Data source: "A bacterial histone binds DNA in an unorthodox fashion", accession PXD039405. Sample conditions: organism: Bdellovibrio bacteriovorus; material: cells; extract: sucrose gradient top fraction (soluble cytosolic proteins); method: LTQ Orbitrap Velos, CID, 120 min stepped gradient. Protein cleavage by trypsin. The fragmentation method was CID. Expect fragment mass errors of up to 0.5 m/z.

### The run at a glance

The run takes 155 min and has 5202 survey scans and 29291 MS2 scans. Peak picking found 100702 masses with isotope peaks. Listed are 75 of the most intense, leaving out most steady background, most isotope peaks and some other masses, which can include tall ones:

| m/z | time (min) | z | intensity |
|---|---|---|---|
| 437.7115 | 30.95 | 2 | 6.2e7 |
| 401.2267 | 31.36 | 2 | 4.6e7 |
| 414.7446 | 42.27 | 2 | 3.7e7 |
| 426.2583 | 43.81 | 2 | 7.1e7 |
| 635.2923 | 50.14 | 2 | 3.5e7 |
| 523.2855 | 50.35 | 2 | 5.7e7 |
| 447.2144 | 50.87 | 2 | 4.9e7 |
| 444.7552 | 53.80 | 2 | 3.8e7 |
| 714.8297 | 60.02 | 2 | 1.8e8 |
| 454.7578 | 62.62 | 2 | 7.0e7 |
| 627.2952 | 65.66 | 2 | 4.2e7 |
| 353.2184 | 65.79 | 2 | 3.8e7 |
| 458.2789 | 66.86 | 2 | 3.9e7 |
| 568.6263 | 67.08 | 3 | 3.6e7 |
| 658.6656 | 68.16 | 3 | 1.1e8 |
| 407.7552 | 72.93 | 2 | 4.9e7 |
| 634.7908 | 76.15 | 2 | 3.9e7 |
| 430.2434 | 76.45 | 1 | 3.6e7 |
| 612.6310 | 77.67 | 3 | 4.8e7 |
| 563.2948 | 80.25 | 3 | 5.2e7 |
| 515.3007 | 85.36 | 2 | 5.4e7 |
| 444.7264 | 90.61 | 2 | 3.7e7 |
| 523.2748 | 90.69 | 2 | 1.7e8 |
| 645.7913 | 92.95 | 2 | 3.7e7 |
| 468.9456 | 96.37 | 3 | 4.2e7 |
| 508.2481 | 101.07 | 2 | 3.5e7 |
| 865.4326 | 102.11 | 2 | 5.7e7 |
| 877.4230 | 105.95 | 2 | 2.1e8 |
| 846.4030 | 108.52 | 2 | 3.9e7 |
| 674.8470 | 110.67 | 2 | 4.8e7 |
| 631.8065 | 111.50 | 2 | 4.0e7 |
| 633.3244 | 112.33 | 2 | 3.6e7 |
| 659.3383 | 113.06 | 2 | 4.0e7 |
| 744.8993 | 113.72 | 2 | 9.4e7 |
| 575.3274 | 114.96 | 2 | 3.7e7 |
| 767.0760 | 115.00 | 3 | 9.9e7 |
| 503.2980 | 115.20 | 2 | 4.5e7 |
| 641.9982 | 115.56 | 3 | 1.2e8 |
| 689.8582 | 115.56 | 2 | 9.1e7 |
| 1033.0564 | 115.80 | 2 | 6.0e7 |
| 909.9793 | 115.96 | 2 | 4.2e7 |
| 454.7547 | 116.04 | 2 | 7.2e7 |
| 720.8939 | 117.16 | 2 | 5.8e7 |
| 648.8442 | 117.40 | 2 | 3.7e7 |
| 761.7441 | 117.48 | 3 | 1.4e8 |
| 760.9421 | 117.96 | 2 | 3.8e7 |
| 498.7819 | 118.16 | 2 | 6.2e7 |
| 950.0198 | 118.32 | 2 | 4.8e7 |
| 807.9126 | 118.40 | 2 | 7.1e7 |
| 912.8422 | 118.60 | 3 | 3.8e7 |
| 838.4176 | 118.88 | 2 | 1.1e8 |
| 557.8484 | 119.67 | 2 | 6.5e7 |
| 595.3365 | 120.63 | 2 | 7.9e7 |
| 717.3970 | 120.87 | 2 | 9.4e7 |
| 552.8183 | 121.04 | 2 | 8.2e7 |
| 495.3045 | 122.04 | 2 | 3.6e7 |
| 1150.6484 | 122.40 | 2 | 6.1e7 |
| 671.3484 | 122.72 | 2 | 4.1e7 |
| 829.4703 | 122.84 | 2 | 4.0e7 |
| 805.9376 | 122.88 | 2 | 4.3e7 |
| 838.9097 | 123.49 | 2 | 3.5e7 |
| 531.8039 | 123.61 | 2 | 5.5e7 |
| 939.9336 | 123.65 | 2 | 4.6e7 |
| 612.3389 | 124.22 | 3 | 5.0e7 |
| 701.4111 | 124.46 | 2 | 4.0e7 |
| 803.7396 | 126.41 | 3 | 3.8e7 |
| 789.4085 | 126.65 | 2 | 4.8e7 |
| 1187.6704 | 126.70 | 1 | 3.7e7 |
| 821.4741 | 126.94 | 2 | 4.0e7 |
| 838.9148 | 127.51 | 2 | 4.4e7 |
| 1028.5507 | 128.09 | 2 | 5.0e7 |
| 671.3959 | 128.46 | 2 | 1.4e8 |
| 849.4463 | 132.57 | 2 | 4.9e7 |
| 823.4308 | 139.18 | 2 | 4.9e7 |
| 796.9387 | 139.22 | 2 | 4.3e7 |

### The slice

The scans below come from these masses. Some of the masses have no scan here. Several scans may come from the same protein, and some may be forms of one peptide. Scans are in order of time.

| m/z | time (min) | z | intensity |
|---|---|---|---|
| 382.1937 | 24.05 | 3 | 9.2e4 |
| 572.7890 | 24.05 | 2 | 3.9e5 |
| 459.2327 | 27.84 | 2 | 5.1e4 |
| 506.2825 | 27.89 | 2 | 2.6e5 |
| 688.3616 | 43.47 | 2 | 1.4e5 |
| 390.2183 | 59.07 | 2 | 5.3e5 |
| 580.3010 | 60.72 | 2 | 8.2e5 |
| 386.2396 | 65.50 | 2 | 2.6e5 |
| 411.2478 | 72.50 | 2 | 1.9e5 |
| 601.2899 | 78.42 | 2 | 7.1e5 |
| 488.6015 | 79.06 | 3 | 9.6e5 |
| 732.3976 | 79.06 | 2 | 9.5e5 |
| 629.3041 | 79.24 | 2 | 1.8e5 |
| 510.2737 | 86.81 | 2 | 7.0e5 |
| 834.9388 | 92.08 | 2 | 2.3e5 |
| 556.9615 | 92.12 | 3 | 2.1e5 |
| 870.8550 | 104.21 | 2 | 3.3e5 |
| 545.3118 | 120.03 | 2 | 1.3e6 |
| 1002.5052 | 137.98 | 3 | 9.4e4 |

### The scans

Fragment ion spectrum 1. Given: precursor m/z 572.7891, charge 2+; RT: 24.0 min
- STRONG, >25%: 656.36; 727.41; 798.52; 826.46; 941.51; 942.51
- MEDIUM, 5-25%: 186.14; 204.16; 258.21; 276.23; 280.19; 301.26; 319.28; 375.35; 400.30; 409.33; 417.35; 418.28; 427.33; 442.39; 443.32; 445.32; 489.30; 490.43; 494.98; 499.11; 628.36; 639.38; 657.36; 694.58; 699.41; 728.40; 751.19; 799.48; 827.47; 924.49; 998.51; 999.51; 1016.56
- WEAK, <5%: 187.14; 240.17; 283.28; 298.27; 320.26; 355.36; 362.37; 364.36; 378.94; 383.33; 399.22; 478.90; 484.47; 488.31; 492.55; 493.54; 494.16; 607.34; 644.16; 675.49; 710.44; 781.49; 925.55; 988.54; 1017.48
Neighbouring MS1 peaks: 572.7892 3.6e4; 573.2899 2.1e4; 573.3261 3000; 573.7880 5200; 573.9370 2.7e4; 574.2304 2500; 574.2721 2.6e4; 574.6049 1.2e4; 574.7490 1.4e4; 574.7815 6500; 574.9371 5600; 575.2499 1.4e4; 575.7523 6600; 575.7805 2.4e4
What it could be: {"RGAGGAGEAVDGK": "confident"}
From: Uncharacterized protein (Bd0523, Q6MQE7)
Annotated peaks: b11 = 941.51, b10 = 826.46, b8 = 656.36, b11 iso1 = 942.51, b9 = 727.41, y2 = 204.16, y3 = 319.28, b10 iso1 = 827.47, y5 = 489.30, b12 = 998.51, b11-NH3 = 924.49, y12 2+ = 494.98, b12 iso1 = 999.51, y4 = 418.28, y5 iso1 = 490.43, y4-H2O = 400.30, a9 = 699.41, b8-NH3 = 639.38, a8 = 628.36, b9-NH3 = 710.44, y7 = 675.49, b5 = 399.22, b11-NH3 iso1 = 925.55, y12 = 988.54

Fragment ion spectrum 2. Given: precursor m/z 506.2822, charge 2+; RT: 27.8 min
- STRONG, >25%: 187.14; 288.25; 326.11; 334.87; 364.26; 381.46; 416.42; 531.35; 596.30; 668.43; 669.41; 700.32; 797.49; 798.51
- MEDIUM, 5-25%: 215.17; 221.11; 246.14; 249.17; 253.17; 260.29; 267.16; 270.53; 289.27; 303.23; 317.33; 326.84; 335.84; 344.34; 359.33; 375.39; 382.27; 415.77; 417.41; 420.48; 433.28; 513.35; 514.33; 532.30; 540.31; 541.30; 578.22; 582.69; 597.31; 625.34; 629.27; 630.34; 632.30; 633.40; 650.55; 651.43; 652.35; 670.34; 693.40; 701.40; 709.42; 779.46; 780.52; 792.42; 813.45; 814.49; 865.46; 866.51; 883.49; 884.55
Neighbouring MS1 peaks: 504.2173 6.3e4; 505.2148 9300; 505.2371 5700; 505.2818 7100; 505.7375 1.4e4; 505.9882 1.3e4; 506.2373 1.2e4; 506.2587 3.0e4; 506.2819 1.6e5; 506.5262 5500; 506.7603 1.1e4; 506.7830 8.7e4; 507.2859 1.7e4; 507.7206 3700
What it could be: {"TIEHDLRK": "confident"}
From: Prolyl oligopeptidase family protein (Bd3466, Q6MHS4)
Annotated peaks: y3 = 416.42, y6 = 797.49, y5 = 668.43, b5 = 596.30, y4 = 531.35, a2 = 187.14, y5 2+ = 334.87, y6 iso1 = 798.51, b3-H2O = 326.11, y5-NH3 = 651.43, y6-H2O = 779.46, y4 iso1 = 532.30, b5 iso1 = 597.31, b2 = 215.17, y3 iso1 = 417.41, y4-H2O = 513.35, y2 = 303.23, y6-H2O iso1 = 780.52, b7 = 865.46, y5-NH3 iso1 = 652.35, b5-H2O = 578.22, b7 2+ = 433.28, b3 = 344.34, b7 iso1 = 866.51, b6 = 709.42

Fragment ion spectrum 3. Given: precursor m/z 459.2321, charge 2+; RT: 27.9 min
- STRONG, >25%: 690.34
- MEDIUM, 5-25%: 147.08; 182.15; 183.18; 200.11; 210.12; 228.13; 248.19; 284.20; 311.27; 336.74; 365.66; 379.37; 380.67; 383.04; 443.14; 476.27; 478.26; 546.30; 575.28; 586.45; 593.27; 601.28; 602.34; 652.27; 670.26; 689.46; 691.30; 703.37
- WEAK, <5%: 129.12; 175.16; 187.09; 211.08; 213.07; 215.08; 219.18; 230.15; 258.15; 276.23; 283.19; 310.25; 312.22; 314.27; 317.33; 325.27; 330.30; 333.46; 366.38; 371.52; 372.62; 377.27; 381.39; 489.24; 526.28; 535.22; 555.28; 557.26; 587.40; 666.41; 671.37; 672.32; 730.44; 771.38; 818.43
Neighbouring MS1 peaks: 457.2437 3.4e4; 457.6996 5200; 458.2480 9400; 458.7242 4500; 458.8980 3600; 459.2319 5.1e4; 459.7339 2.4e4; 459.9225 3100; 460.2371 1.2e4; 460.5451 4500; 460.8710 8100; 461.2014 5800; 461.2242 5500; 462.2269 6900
What it could be: {"QVPDTETK": "confident"}
From: Electron transfer flavoprotein subunit beta (etfB, Q6MRQ2)
Annotated peaks: y6 = 690.34, y2 = 248.19, y4 = 478.26, b2-H2O = 210.12, y6 iso1 = 691.30, y5 = 593.27, y5-H2O = 575.28, b2 = 228.13, b6-H2O = 652.27, b6 = 670.26, a2 = 200.11, y1 = 147.08, y6-H2O = 672.32, b3 = 325.27, y3 = 377.27, b6 iso1 = 671.37, y2-H2O = 230.15, y1-H2O = 129.12

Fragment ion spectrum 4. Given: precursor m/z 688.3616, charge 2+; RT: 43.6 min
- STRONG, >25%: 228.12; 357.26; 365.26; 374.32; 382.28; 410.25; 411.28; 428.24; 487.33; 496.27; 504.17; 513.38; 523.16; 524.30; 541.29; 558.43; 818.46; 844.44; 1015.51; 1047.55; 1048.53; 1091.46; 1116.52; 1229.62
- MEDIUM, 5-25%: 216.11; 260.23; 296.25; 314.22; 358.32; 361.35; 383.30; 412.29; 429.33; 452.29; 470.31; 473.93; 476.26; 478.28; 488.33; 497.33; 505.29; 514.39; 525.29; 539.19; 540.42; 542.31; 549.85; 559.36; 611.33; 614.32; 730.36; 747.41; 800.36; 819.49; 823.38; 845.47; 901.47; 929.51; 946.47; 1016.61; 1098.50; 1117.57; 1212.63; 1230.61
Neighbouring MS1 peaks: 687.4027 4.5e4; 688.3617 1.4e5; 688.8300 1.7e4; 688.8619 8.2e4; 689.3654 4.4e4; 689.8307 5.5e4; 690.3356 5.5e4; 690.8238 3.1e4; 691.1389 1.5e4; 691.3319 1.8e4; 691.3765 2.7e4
What it could be: {"NTLTQADRDTIK": "confident"}
From: Peptidase M10 metallopeptidase domain-containing protein (Bd0277, Q6MR24)
Annotated peaks: b5-NH3 = 541.29, y9 = 1047.55, b11 = 1229.62, b5 = 558.43, y6 2+ = 374.32, b9 = 1015.51, y7 = 818.46, b10 = 1116.52, y9 iso1 = 1048.53, y3 = 361.35, b5-NH3 iso1 = 542.31, b11 iso1 = 1230.61, b5 iso1 = 559.36, y8 = 946.47, y6 = 747.41, y6-NH3 = 730.36, y8-NH3 = 929.51, b9 iso1 = 1016.61, y2 = 260.23, b11-NH3 = 1212.63, b10 iso1 = 1117.57, b6-H2O = 611.33, b10-H2O = 1098.50, y4 = 476.26, y7 iso1 = 819.49, y8 2+ = 473.93, b2 = 216.11

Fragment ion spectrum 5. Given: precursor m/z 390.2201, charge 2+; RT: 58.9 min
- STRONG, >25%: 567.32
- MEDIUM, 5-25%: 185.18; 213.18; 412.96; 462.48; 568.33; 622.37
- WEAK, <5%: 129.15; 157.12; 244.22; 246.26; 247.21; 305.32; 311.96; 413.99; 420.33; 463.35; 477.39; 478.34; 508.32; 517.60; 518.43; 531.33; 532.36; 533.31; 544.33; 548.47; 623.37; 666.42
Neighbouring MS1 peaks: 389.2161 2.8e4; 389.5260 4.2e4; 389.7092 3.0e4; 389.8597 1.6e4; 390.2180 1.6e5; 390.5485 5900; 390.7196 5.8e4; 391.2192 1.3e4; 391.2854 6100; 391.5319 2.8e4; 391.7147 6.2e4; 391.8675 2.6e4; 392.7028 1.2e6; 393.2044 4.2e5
What it could be: {"LVFDGTK": "confident"}
From: Aspartate aminotransferase (aspC, Q6MQ59)
Annotated peaks: y5 = 567.32, a2 = 185.18, b2 = 213.18, y5 iso1 = 568.33, y6 = 666.42, b5 = 532.36, y1-H2O = 129.15

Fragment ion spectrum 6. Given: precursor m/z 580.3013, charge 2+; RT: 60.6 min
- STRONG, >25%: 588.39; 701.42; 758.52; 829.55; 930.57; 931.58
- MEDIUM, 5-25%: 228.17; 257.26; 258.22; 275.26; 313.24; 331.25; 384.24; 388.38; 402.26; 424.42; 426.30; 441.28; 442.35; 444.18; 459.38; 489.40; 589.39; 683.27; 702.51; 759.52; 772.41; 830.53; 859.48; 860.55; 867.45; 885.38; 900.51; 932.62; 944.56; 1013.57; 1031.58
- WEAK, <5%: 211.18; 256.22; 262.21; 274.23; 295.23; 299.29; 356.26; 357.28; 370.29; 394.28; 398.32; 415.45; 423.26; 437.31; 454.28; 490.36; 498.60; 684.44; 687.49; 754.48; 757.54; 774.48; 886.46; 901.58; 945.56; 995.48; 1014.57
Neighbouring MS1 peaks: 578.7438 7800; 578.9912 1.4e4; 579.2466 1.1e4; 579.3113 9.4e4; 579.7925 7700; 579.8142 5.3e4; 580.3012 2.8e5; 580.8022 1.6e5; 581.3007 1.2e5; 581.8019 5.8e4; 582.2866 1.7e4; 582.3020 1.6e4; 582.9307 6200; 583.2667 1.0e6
What it could be: {"GASDAGIEAIQK": "confident"}
From: Aspartate aminotransferase (aspC, Q6MQ59)
Annotated peaks: y7 = 758.52, y5 = 588.39, y6 or b8 = 701.42, y8 = 829.55, y7 iso1 = 759.52, b5 = 402.26, b10 = 885.38, b5-H2O = 384.24, b11 = 1013.57, y3 = 388.38, y5 iso1 = 589.39, b4-H2O = 313.24, y9 = 944.56, b6-H2O = 441.28, y2 = 275.26, b9 = 772.41, y2-NH3 = 258.22, y8 iso1 = 830.53, y10 = 1031.58, y4 = 459.38, b10-H2O = 867.45, b4 = 331.25, y2-H2O = 257.26, y3-H2O = 370.29, y8 2+ = 415.45, b10 iso1 = 886.46, b11-H2O = 995.48, y9 iso1 = 945.56, b9-H2O = 754.48

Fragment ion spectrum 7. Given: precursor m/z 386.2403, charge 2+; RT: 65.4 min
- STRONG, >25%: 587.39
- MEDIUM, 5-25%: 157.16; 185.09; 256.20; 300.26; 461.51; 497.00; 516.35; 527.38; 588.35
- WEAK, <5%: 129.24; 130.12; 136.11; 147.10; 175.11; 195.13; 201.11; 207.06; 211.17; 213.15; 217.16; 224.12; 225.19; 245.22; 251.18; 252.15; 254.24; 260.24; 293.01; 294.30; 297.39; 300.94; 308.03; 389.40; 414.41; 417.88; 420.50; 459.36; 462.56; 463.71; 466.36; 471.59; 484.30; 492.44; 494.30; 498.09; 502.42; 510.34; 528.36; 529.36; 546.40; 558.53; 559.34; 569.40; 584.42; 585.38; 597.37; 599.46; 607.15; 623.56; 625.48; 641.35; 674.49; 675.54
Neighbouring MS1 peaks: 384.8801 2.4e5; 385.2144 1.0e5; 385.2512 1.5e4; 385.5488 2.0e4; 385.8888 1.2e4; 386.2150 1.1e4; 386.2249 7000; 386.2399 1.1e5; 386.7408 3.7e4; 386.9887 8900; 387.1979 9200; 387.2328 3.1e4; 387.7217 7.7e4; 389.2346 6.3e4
What it could be: {"ALAEVLR": "fairly confident"}
From: Aspartate aminotransferase (aspC, Q6MQ59)
Annotated peaks: y5 = 587.39, y4 = 516.35, b2 = 185.09, a2 or y1-H2O = 157.16, y5 iso1 = 588.35, b3 = 256.20, y1 = 175.11, y5 2+ = 294.30, b5 = 484.30

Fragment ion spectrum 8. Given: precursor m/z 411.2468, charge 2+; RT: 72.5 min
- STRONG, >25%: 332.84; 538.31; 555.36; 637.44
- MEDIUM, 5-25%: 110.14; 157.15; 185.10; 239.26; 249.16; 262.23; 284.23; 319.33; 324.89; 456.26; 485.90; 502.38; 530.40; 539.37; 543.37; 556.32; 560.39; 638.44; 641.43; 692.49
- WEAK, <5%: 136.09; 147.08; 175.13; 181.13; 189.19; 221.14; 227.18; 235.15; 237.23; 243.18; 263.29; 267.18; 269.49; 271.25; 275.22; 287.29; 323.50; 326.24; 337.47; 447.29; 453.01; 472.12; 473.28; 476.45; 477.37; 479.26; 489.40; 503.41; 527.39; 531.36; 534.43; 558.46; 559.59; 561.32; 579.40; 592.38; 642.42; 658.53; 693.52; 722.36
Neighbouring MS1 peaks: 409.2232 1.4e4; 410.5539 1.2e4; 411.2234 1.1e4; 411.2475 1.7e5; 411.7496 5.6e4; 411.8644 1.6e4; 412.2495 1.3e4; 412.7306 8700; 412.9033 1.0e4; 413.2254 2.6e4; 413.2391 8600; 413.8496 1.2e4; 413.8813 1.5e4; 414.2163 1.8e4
What it could be: {"ALVYLSR": "fairly confident"}
From: Prolyl oligopeptidase family protein (Bd3466, Q6MHS4)
Annotated peaks: y5 = 637.44, y4 = 538.31, b2 = 185.10, y5 2+ = 319.33, b3 = 284.23, a2 or y1-H2O = 157.15, y5 iso1 = 638.44, b5-NH3 = 543.37, y4 iso1 = 539.37, y2 = 262.23, b5 = 560.39, Imm-Y = 136.09, b4 = 447.29, y1 = 175.13, b5 iso1 = 561.32

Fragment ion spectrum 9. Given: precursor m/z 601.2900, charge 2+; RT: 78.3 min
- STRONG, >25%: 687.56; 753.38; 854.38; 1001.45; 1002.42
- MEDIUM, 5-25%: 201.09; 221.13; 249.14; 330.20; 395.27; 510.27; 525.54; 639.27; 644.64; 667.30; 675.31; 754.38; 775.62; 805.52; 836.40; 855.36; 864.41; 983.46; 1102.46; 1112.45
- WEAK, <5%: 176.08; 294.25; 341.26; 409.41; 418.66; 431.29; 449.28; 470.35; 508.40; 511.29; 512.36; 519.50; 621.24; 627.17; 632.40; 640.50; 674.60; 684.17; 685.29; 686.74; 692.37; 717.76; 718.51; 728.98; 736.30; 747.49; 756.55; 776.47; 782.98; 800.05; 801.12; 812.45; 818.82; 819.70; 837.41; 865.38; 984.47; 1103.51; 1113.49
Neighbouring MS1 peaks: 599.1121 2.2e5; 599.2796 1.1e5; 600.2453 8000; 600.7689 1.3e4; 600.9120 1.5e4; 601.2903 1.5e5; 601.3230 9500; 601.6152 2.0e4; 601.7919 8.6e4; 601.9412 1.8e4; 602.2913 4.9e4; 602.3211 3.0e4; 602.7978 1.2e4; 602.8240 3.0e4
What it could be: {"VTFTNEDTFK": "confident"}
From: Prolyl oligopeptidase family protein (Bd3466, Q6MHS4)
Annotated peaks: y8 = 1001.45, y7 = 854.38, y6 = 753.38, y8 iso1 = 1002.42, y7 iso1 = 855.36, y5 = 639.27, y4 = 510.27, y6 iso1 = 754.38, y8-H2O = 983.46, y9 = 1102.46, y3 = 395.27, b3-H2O = 330.20, b2 = 201.09, y7-H2O = 836.40, b6-NH3 = 675.31, y9 iso1 = 1103.51, y4 iso1 = 511.29, y2 = 294.25, b4 = 449.28, b4-H2O = 431.29, b6 = 692.37, y6-NH3 = 736.30, y5-H2O = 621.24

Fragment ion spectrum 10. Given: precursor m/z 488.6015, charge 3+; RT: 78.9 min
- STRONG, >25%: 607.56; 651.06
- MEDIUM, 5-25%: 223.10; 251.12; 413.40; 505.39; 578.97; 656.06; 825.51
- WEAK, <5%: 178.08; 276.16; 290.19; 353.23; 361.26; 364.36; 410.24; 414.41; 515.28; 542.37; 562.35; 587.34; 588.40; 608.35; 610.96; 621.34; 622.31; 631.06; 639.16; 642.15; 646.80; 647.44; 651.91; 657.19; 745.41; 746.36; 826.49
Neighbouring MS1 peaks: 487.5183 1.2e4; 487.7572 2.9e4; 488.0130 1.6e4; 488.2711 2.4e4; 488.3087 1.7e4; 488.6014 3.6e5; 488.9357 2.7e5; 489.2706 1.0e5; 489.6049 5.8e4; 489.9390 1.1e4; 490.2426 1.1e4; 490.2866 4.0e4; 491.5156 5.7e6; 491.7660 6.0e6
What it could be: {"YSGFALPADKPAVK": "confident"}
From: Electron transfer flavoprotein subunit beta (etfB, Q6MRQ2)
Annotated peaks: y12 2+ = 607.56, y13 2+ = 651.06, y8 2+ = 413.40, y11 2+ = 578.97, y10 2+ = 505.39, y8 = 825.51, a2 = 223.10, b2 = 251.12, y8 iso1 = 826.49

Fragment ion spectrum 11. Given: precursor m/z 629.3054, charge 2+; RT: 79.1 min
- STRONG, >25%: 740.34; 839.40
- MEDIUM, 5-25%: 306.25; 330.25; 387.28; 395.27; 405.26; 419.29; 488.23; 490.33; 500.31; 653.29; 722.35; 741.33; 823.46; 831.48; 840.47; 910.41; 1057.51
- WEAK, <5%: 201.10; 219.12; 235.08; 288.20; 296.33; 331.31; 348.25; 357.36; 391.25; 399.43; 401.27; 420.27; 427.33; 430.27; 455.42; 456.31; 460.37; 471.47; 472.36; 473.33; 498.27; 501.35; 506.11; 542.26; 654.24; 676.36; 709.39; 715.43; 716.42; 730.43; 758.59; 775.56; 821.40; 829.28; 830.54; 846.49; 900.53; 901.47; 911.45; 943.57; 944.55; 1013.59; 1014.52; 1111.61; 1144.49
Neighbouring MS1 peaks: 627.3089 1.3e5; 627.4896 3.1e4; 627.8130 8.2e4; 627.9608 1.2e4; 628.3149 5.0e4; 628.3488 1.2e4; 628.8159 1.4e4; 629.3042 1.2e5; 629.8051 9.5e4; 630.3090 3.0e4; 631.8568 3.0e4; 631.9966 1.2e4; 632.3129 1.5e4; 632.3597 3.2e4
What it could be: {"LSFAVSEETM(ox)K": "confident"}
From: Aspartate aminotransferase (aspC, Q6MQ59)
Annotated peaks: y6 = 740.34, y7 = 839.40, y8 = 910.41, y5 = 653.29, y6 iso1 = 741.33, b5-H2O = 500.31, y9 = 1057.51, b4 = 419.29, y6-H2O = 722.35, b3-H2O = 330.25, a5 = 490.33, y7 iso1 = 840.47, y3 = 395.27, y8 iso1 = 911.45, a4 = 391.25, y7-H2O = 821.40, b5-H2O iso1 = 501.35, b3 = 348.25, y10 = 1144.49, b7-H2O = 716.42, y5 iso1 = 654.24, b10 = 1111.61, b4-H2O = 401.27, b2 = 201.10

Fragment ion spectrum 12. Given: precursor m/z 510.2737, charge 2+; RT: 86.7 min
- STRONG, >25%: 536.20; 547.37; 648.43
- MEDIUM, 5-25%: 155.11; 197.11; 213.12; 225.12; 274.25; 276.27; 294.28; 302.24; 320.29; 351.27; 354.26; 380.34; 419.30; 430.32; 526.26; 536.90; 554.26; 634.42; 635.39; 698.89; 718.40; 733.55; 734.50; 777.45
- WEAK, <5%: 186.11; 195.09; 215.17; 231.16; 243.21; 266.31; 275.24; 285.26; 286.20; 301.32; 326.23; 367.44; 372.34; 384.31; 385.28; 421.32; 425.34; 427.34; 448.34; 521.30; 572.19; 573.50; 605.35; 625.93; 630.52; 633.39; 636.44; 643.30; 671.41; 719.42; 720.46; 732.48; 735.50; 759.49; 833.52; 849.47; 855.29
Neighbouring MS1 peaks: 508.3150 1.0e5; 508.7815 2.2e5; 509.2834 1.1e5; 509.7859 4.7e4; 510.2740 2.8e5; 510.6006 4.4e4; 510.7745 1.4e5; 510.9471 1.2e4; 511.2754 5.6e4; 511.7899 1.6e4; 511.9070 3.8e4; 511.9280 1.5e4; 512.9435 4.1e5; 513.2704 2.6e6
What it could be: {"ELETVPGFK": "confident"}
From: Aspartate aminotransferase (aspC, Q6MQ59)
Annotated peaks: y6 = 648.43, y5 = 547.37, b5-H2O = 554.26, y7 = 777.45, y2 = 294.28, y3 = 351.27, y4-H2O = 430.32, b3-H2O = 354.26, b2-H2O = 225.12, y2-H2O = 276.27, a2 = 215.17, y7-H2O = 759.49, b2 = 243.21, b3 = 372.34, y4 = 448.34

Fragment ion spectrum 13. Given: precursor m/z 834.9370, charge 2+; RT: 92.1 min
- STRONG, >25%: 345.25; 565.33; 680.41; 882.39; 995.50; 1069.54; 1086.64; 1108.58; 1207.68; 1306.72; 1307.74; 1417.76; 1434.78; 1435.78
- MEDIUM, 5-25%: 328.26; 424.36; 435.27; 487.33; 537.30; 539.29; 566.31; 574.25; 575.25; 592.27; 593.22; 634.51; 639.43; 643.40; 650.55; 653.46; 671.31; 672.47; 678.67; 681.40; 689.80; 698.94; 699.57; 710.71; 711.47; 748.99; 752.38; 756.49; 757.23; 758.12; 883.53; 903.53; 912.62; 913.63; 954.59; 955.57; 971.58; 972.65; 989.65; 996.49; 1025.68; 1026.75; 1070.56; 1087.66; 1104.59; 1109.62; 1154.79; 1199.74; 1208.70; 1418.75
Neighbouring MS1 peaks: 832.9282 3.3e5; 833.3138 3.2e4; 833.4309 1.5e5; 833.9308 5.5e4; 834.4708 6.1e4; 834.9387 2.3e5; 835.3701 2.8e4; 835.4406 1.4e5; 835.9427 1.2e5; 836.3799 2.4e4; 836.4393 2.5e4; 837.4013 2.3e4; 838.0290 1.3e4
What it could be: {"HPQVVIISDDIYNR": "confident"}
From: Aspartate aminotransferase (aspC, Q6MQ59)
Annotated peaks: y11 = 1306.72, y4 = 565.33, y5 = 680.41, y12 = 1434.78, b3-H2O = 345.25, y11 iso1 = 1307.74, y8 = 995.50, y7 = 882.39, y10 = 1207.68, b10-H2O = 1086.64, y12-NH3 = 1417.76, y9 = 1108.58, y12 iso1 = 1435.78, b9-H2O = 971.58, y12-NH3 iso1 = 1418.75, y10 iso1 = 1208.70, y8 iso1 = 996.49, y9 iso1 = 1109.62, y4 iso1 = 566.31, y7 iso1 = 883.53, y5 iso1 = 681.40, b10-H2O iso1 = 1087.66, b10 = 1104.59, b9 = 989.65, b11-H2O = 1199.74, y3-NH3 = 435.27

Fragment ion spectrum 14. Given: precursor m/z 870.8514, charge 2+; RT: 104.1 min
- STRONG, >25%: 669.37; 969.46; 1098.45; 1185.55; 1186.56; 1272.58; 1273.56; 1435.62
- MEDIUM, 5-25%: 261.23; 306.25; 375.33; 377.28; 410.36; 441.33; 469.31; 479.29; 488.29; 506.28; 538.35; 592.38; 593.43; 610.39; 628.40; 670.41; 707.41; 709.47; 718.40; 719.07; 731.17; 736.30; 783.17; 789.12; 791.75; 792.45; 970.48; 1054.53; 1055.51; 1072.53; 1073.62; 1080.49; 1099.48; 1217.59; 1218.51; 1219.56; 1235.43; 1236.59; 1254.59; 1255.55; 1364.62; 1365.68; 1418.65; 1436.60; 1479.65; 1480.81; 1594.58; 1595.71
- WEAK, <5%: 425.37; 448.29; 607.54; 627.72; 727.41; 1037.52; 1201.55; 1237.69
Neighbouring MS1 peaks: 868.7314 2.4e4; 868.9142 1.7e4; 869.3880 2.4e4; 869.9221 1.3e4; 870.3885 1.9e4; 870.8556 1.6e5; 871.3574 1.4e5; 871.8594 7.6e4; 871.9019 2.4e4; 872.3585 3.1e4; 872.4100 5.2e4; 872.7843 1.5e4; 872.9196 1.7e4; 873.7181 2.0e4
What it could be: {"TGFYSSENWYEDDK": "confident"}
From: Prolyl oligopeptidase family protein (Bd3466, Q6MHS4)
Annotated peaks: y10 = 1272.58, y9 = 1185.55, y5 = 669.37, y7 = 969.46, y11 = 1435.62, y10 iso1 = 1273.56, y8 = 1098.45, y9 iso1 = 1186.56, y11 iso1 = 1436.60, y12 2+ = 791.75, y4 = 506.28, y7 iso1 = 970.48, b9 = 1072.53, b3 = 306.25, y8 iso1 = 1099.48, y5 iso1 = 670.41, y11 2+ = 718.40, b9-NH3 = 1055.51, y11-H2O 2+ = 709.47, y3 = 377.28, a4 = 441.33, b10 = 1235.43, b10 iso1 = 1236.59, b12 = 1479.65, b12 iso1 = 1480.81, b10-NH3 = 1218.51, b9-H2O = 1054.53, b10-NH3 iso1 = 1219.56, y10-H2O = 1254.59, b11 = 1364.62, y4-H2O = 488.29, b9 iso1 = 1073.62, b4 = 469.31, y11-NH3 = 1418.65, b11 iso1 = 1365.68, y8-H2O = 1080.49, b5-H2O = 538.35, b13 iso1 = 1595.71, b10-H2O = 1217.59, b13 = 1594.58

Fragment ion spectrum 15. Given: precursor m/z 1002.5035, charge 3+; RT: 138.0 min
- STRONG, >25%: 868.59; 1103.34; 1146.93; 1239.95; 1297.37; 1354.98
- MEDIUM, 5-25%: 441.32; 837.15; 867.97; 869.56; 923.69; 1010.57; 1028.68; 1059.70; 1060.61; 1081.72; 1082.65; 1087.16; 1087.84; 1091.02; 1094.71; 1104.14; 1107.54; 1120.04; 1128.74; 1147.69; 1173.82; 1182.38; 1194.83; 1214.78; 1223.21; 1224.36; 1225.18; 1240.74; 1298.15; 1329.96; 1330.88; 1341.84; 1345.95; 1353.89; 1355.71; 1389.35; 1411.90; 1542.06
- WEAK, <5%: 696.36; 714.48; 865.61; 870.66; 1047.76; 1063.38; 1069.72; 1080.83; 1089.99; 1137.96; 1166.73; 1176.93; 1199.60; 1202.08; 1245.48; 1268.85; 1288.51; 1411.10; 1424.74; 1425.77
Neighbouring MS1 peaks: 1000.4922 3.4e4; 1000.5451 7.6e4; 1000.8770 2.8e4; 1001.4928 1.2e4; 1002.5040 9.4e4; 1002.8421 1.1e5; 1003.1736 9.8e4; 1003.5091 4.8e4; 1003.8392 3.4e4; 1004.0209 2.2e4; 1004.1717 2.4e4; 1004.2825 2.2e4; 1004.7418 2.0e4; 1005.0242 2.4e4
What it could be: {"LAIDDNASSVSQ(deam)MMAEFLNVPHTTVVSK": "leaning", "LAIDDN(deam)ASSVSQMMAEFLNVPHTTVVSK": "doubtful"}
From: Electron transfer flavoprotein subunit beta (etfB, Q6MRQ2), if the peptide is right
Annotated peaks (first sequence): y21 2+ = 1146.93, y25 2+ = 1354.98, y23 2+ = 1239.95, y8 = 868.59, y20 2+ = 1103.34, y24 2+ = 1297.37, y22 2+ = 1182.38, y15 2+ = 837.15, y8 iso1 = 869.56, y18 2+ = 1010.57, y10 = 1081.72, y25-H2O 2+ or y25-NH3 2+ = 1345.95, y11 = 1194.83, y12 = 1341.84, y10 iso1 = 1082.65, y26 2+ = 1411.10, b20 2+ = 1069.72, b7-NH3 = 696.36

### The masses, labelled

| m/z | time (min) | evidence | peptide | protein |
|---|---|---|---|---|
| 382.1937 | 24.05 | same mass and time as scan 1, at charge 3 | RGAGGAGEAVDGK | Uncharacterized protein (Q6MQE7) |
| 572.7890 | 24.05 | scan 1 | RGAGGAGEAVDGK | Uncharacterized protein (Q6MQE7) |
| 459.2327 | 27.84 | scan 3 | QVPDTETK | etfB |
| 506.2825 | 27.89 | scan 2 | TIEHDLRK | Prolyl oligopeptidase family protein (Q6MHS4) |
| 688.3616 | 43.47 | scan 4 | NTLTQADRDTIK | Peptidase M10 metallopeptidase domain-containing protein (Q6MR24) |
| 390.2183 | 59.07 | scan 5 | LVFDGTK | aspC |
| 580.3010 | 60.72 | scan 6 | GASDAGIEAIQK | aspC |
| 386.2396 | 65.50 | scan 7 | ALAEVLR | aspC |
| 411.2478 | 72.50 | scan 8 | ALVYLSR | Prolyl oligopeptidase family protein (Q6MHS4) |
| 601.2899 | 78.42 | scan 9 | VTFTNEDTFK | Prolyl oligopeptidase family protein (Q6MHS4) |
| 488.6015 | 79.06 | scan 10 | YSGFALPADKPAVK | etfB |
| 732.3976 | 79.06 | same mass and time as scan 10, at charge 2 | YSGFALPADKPAVK | etfB |
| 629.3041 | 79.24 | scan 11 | LSFAVSEETM(ox)K | aspC |
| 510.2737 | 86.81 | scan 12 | ELETVPGFK | aspC |
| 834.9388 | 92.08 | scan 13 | HPQVVIISDDIYNR | aspC |
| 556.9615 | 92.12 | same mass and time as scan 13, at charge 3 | HPQVVIISDDIYNR | aspC |
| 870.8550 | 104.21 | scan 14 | TGFYSSENWYEDDK | Prolyl oligopeptidase family protein (Q6MHS4) |
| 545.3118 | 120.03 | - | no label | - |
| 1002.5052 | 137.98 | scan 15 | LAIDDNASSVSQ(deam)MMAEFLNVPHTTVVSK (uncertain) | etfB, if the peptide is right |

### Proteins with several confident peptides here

- Scans 2, 8, 9 and 14: 4 peptides of Prolyl oligopeptidase family protein (Bd3466, Q6MHS4). These scans cover residues 67-74, 153-159, 263-276 and 369-378 of its 701 residues.
- Scans 3 and 10: 2 peptides of Electron transfer flavoprotein subunit beta (etfB, Q6MRQ2). These scans cover residues 9-16 and 220-233 of its 257 residues. Scan 15 may belong here too.
- Scans 5, 6, 7, 11, 12 and 13: 6 peptides of Aspartate aminotransferase (aspC, Q6MQ59). These scans cover residues 48-59, 188-194, 196-216, 309-317 and 376-386 of its 400 residues.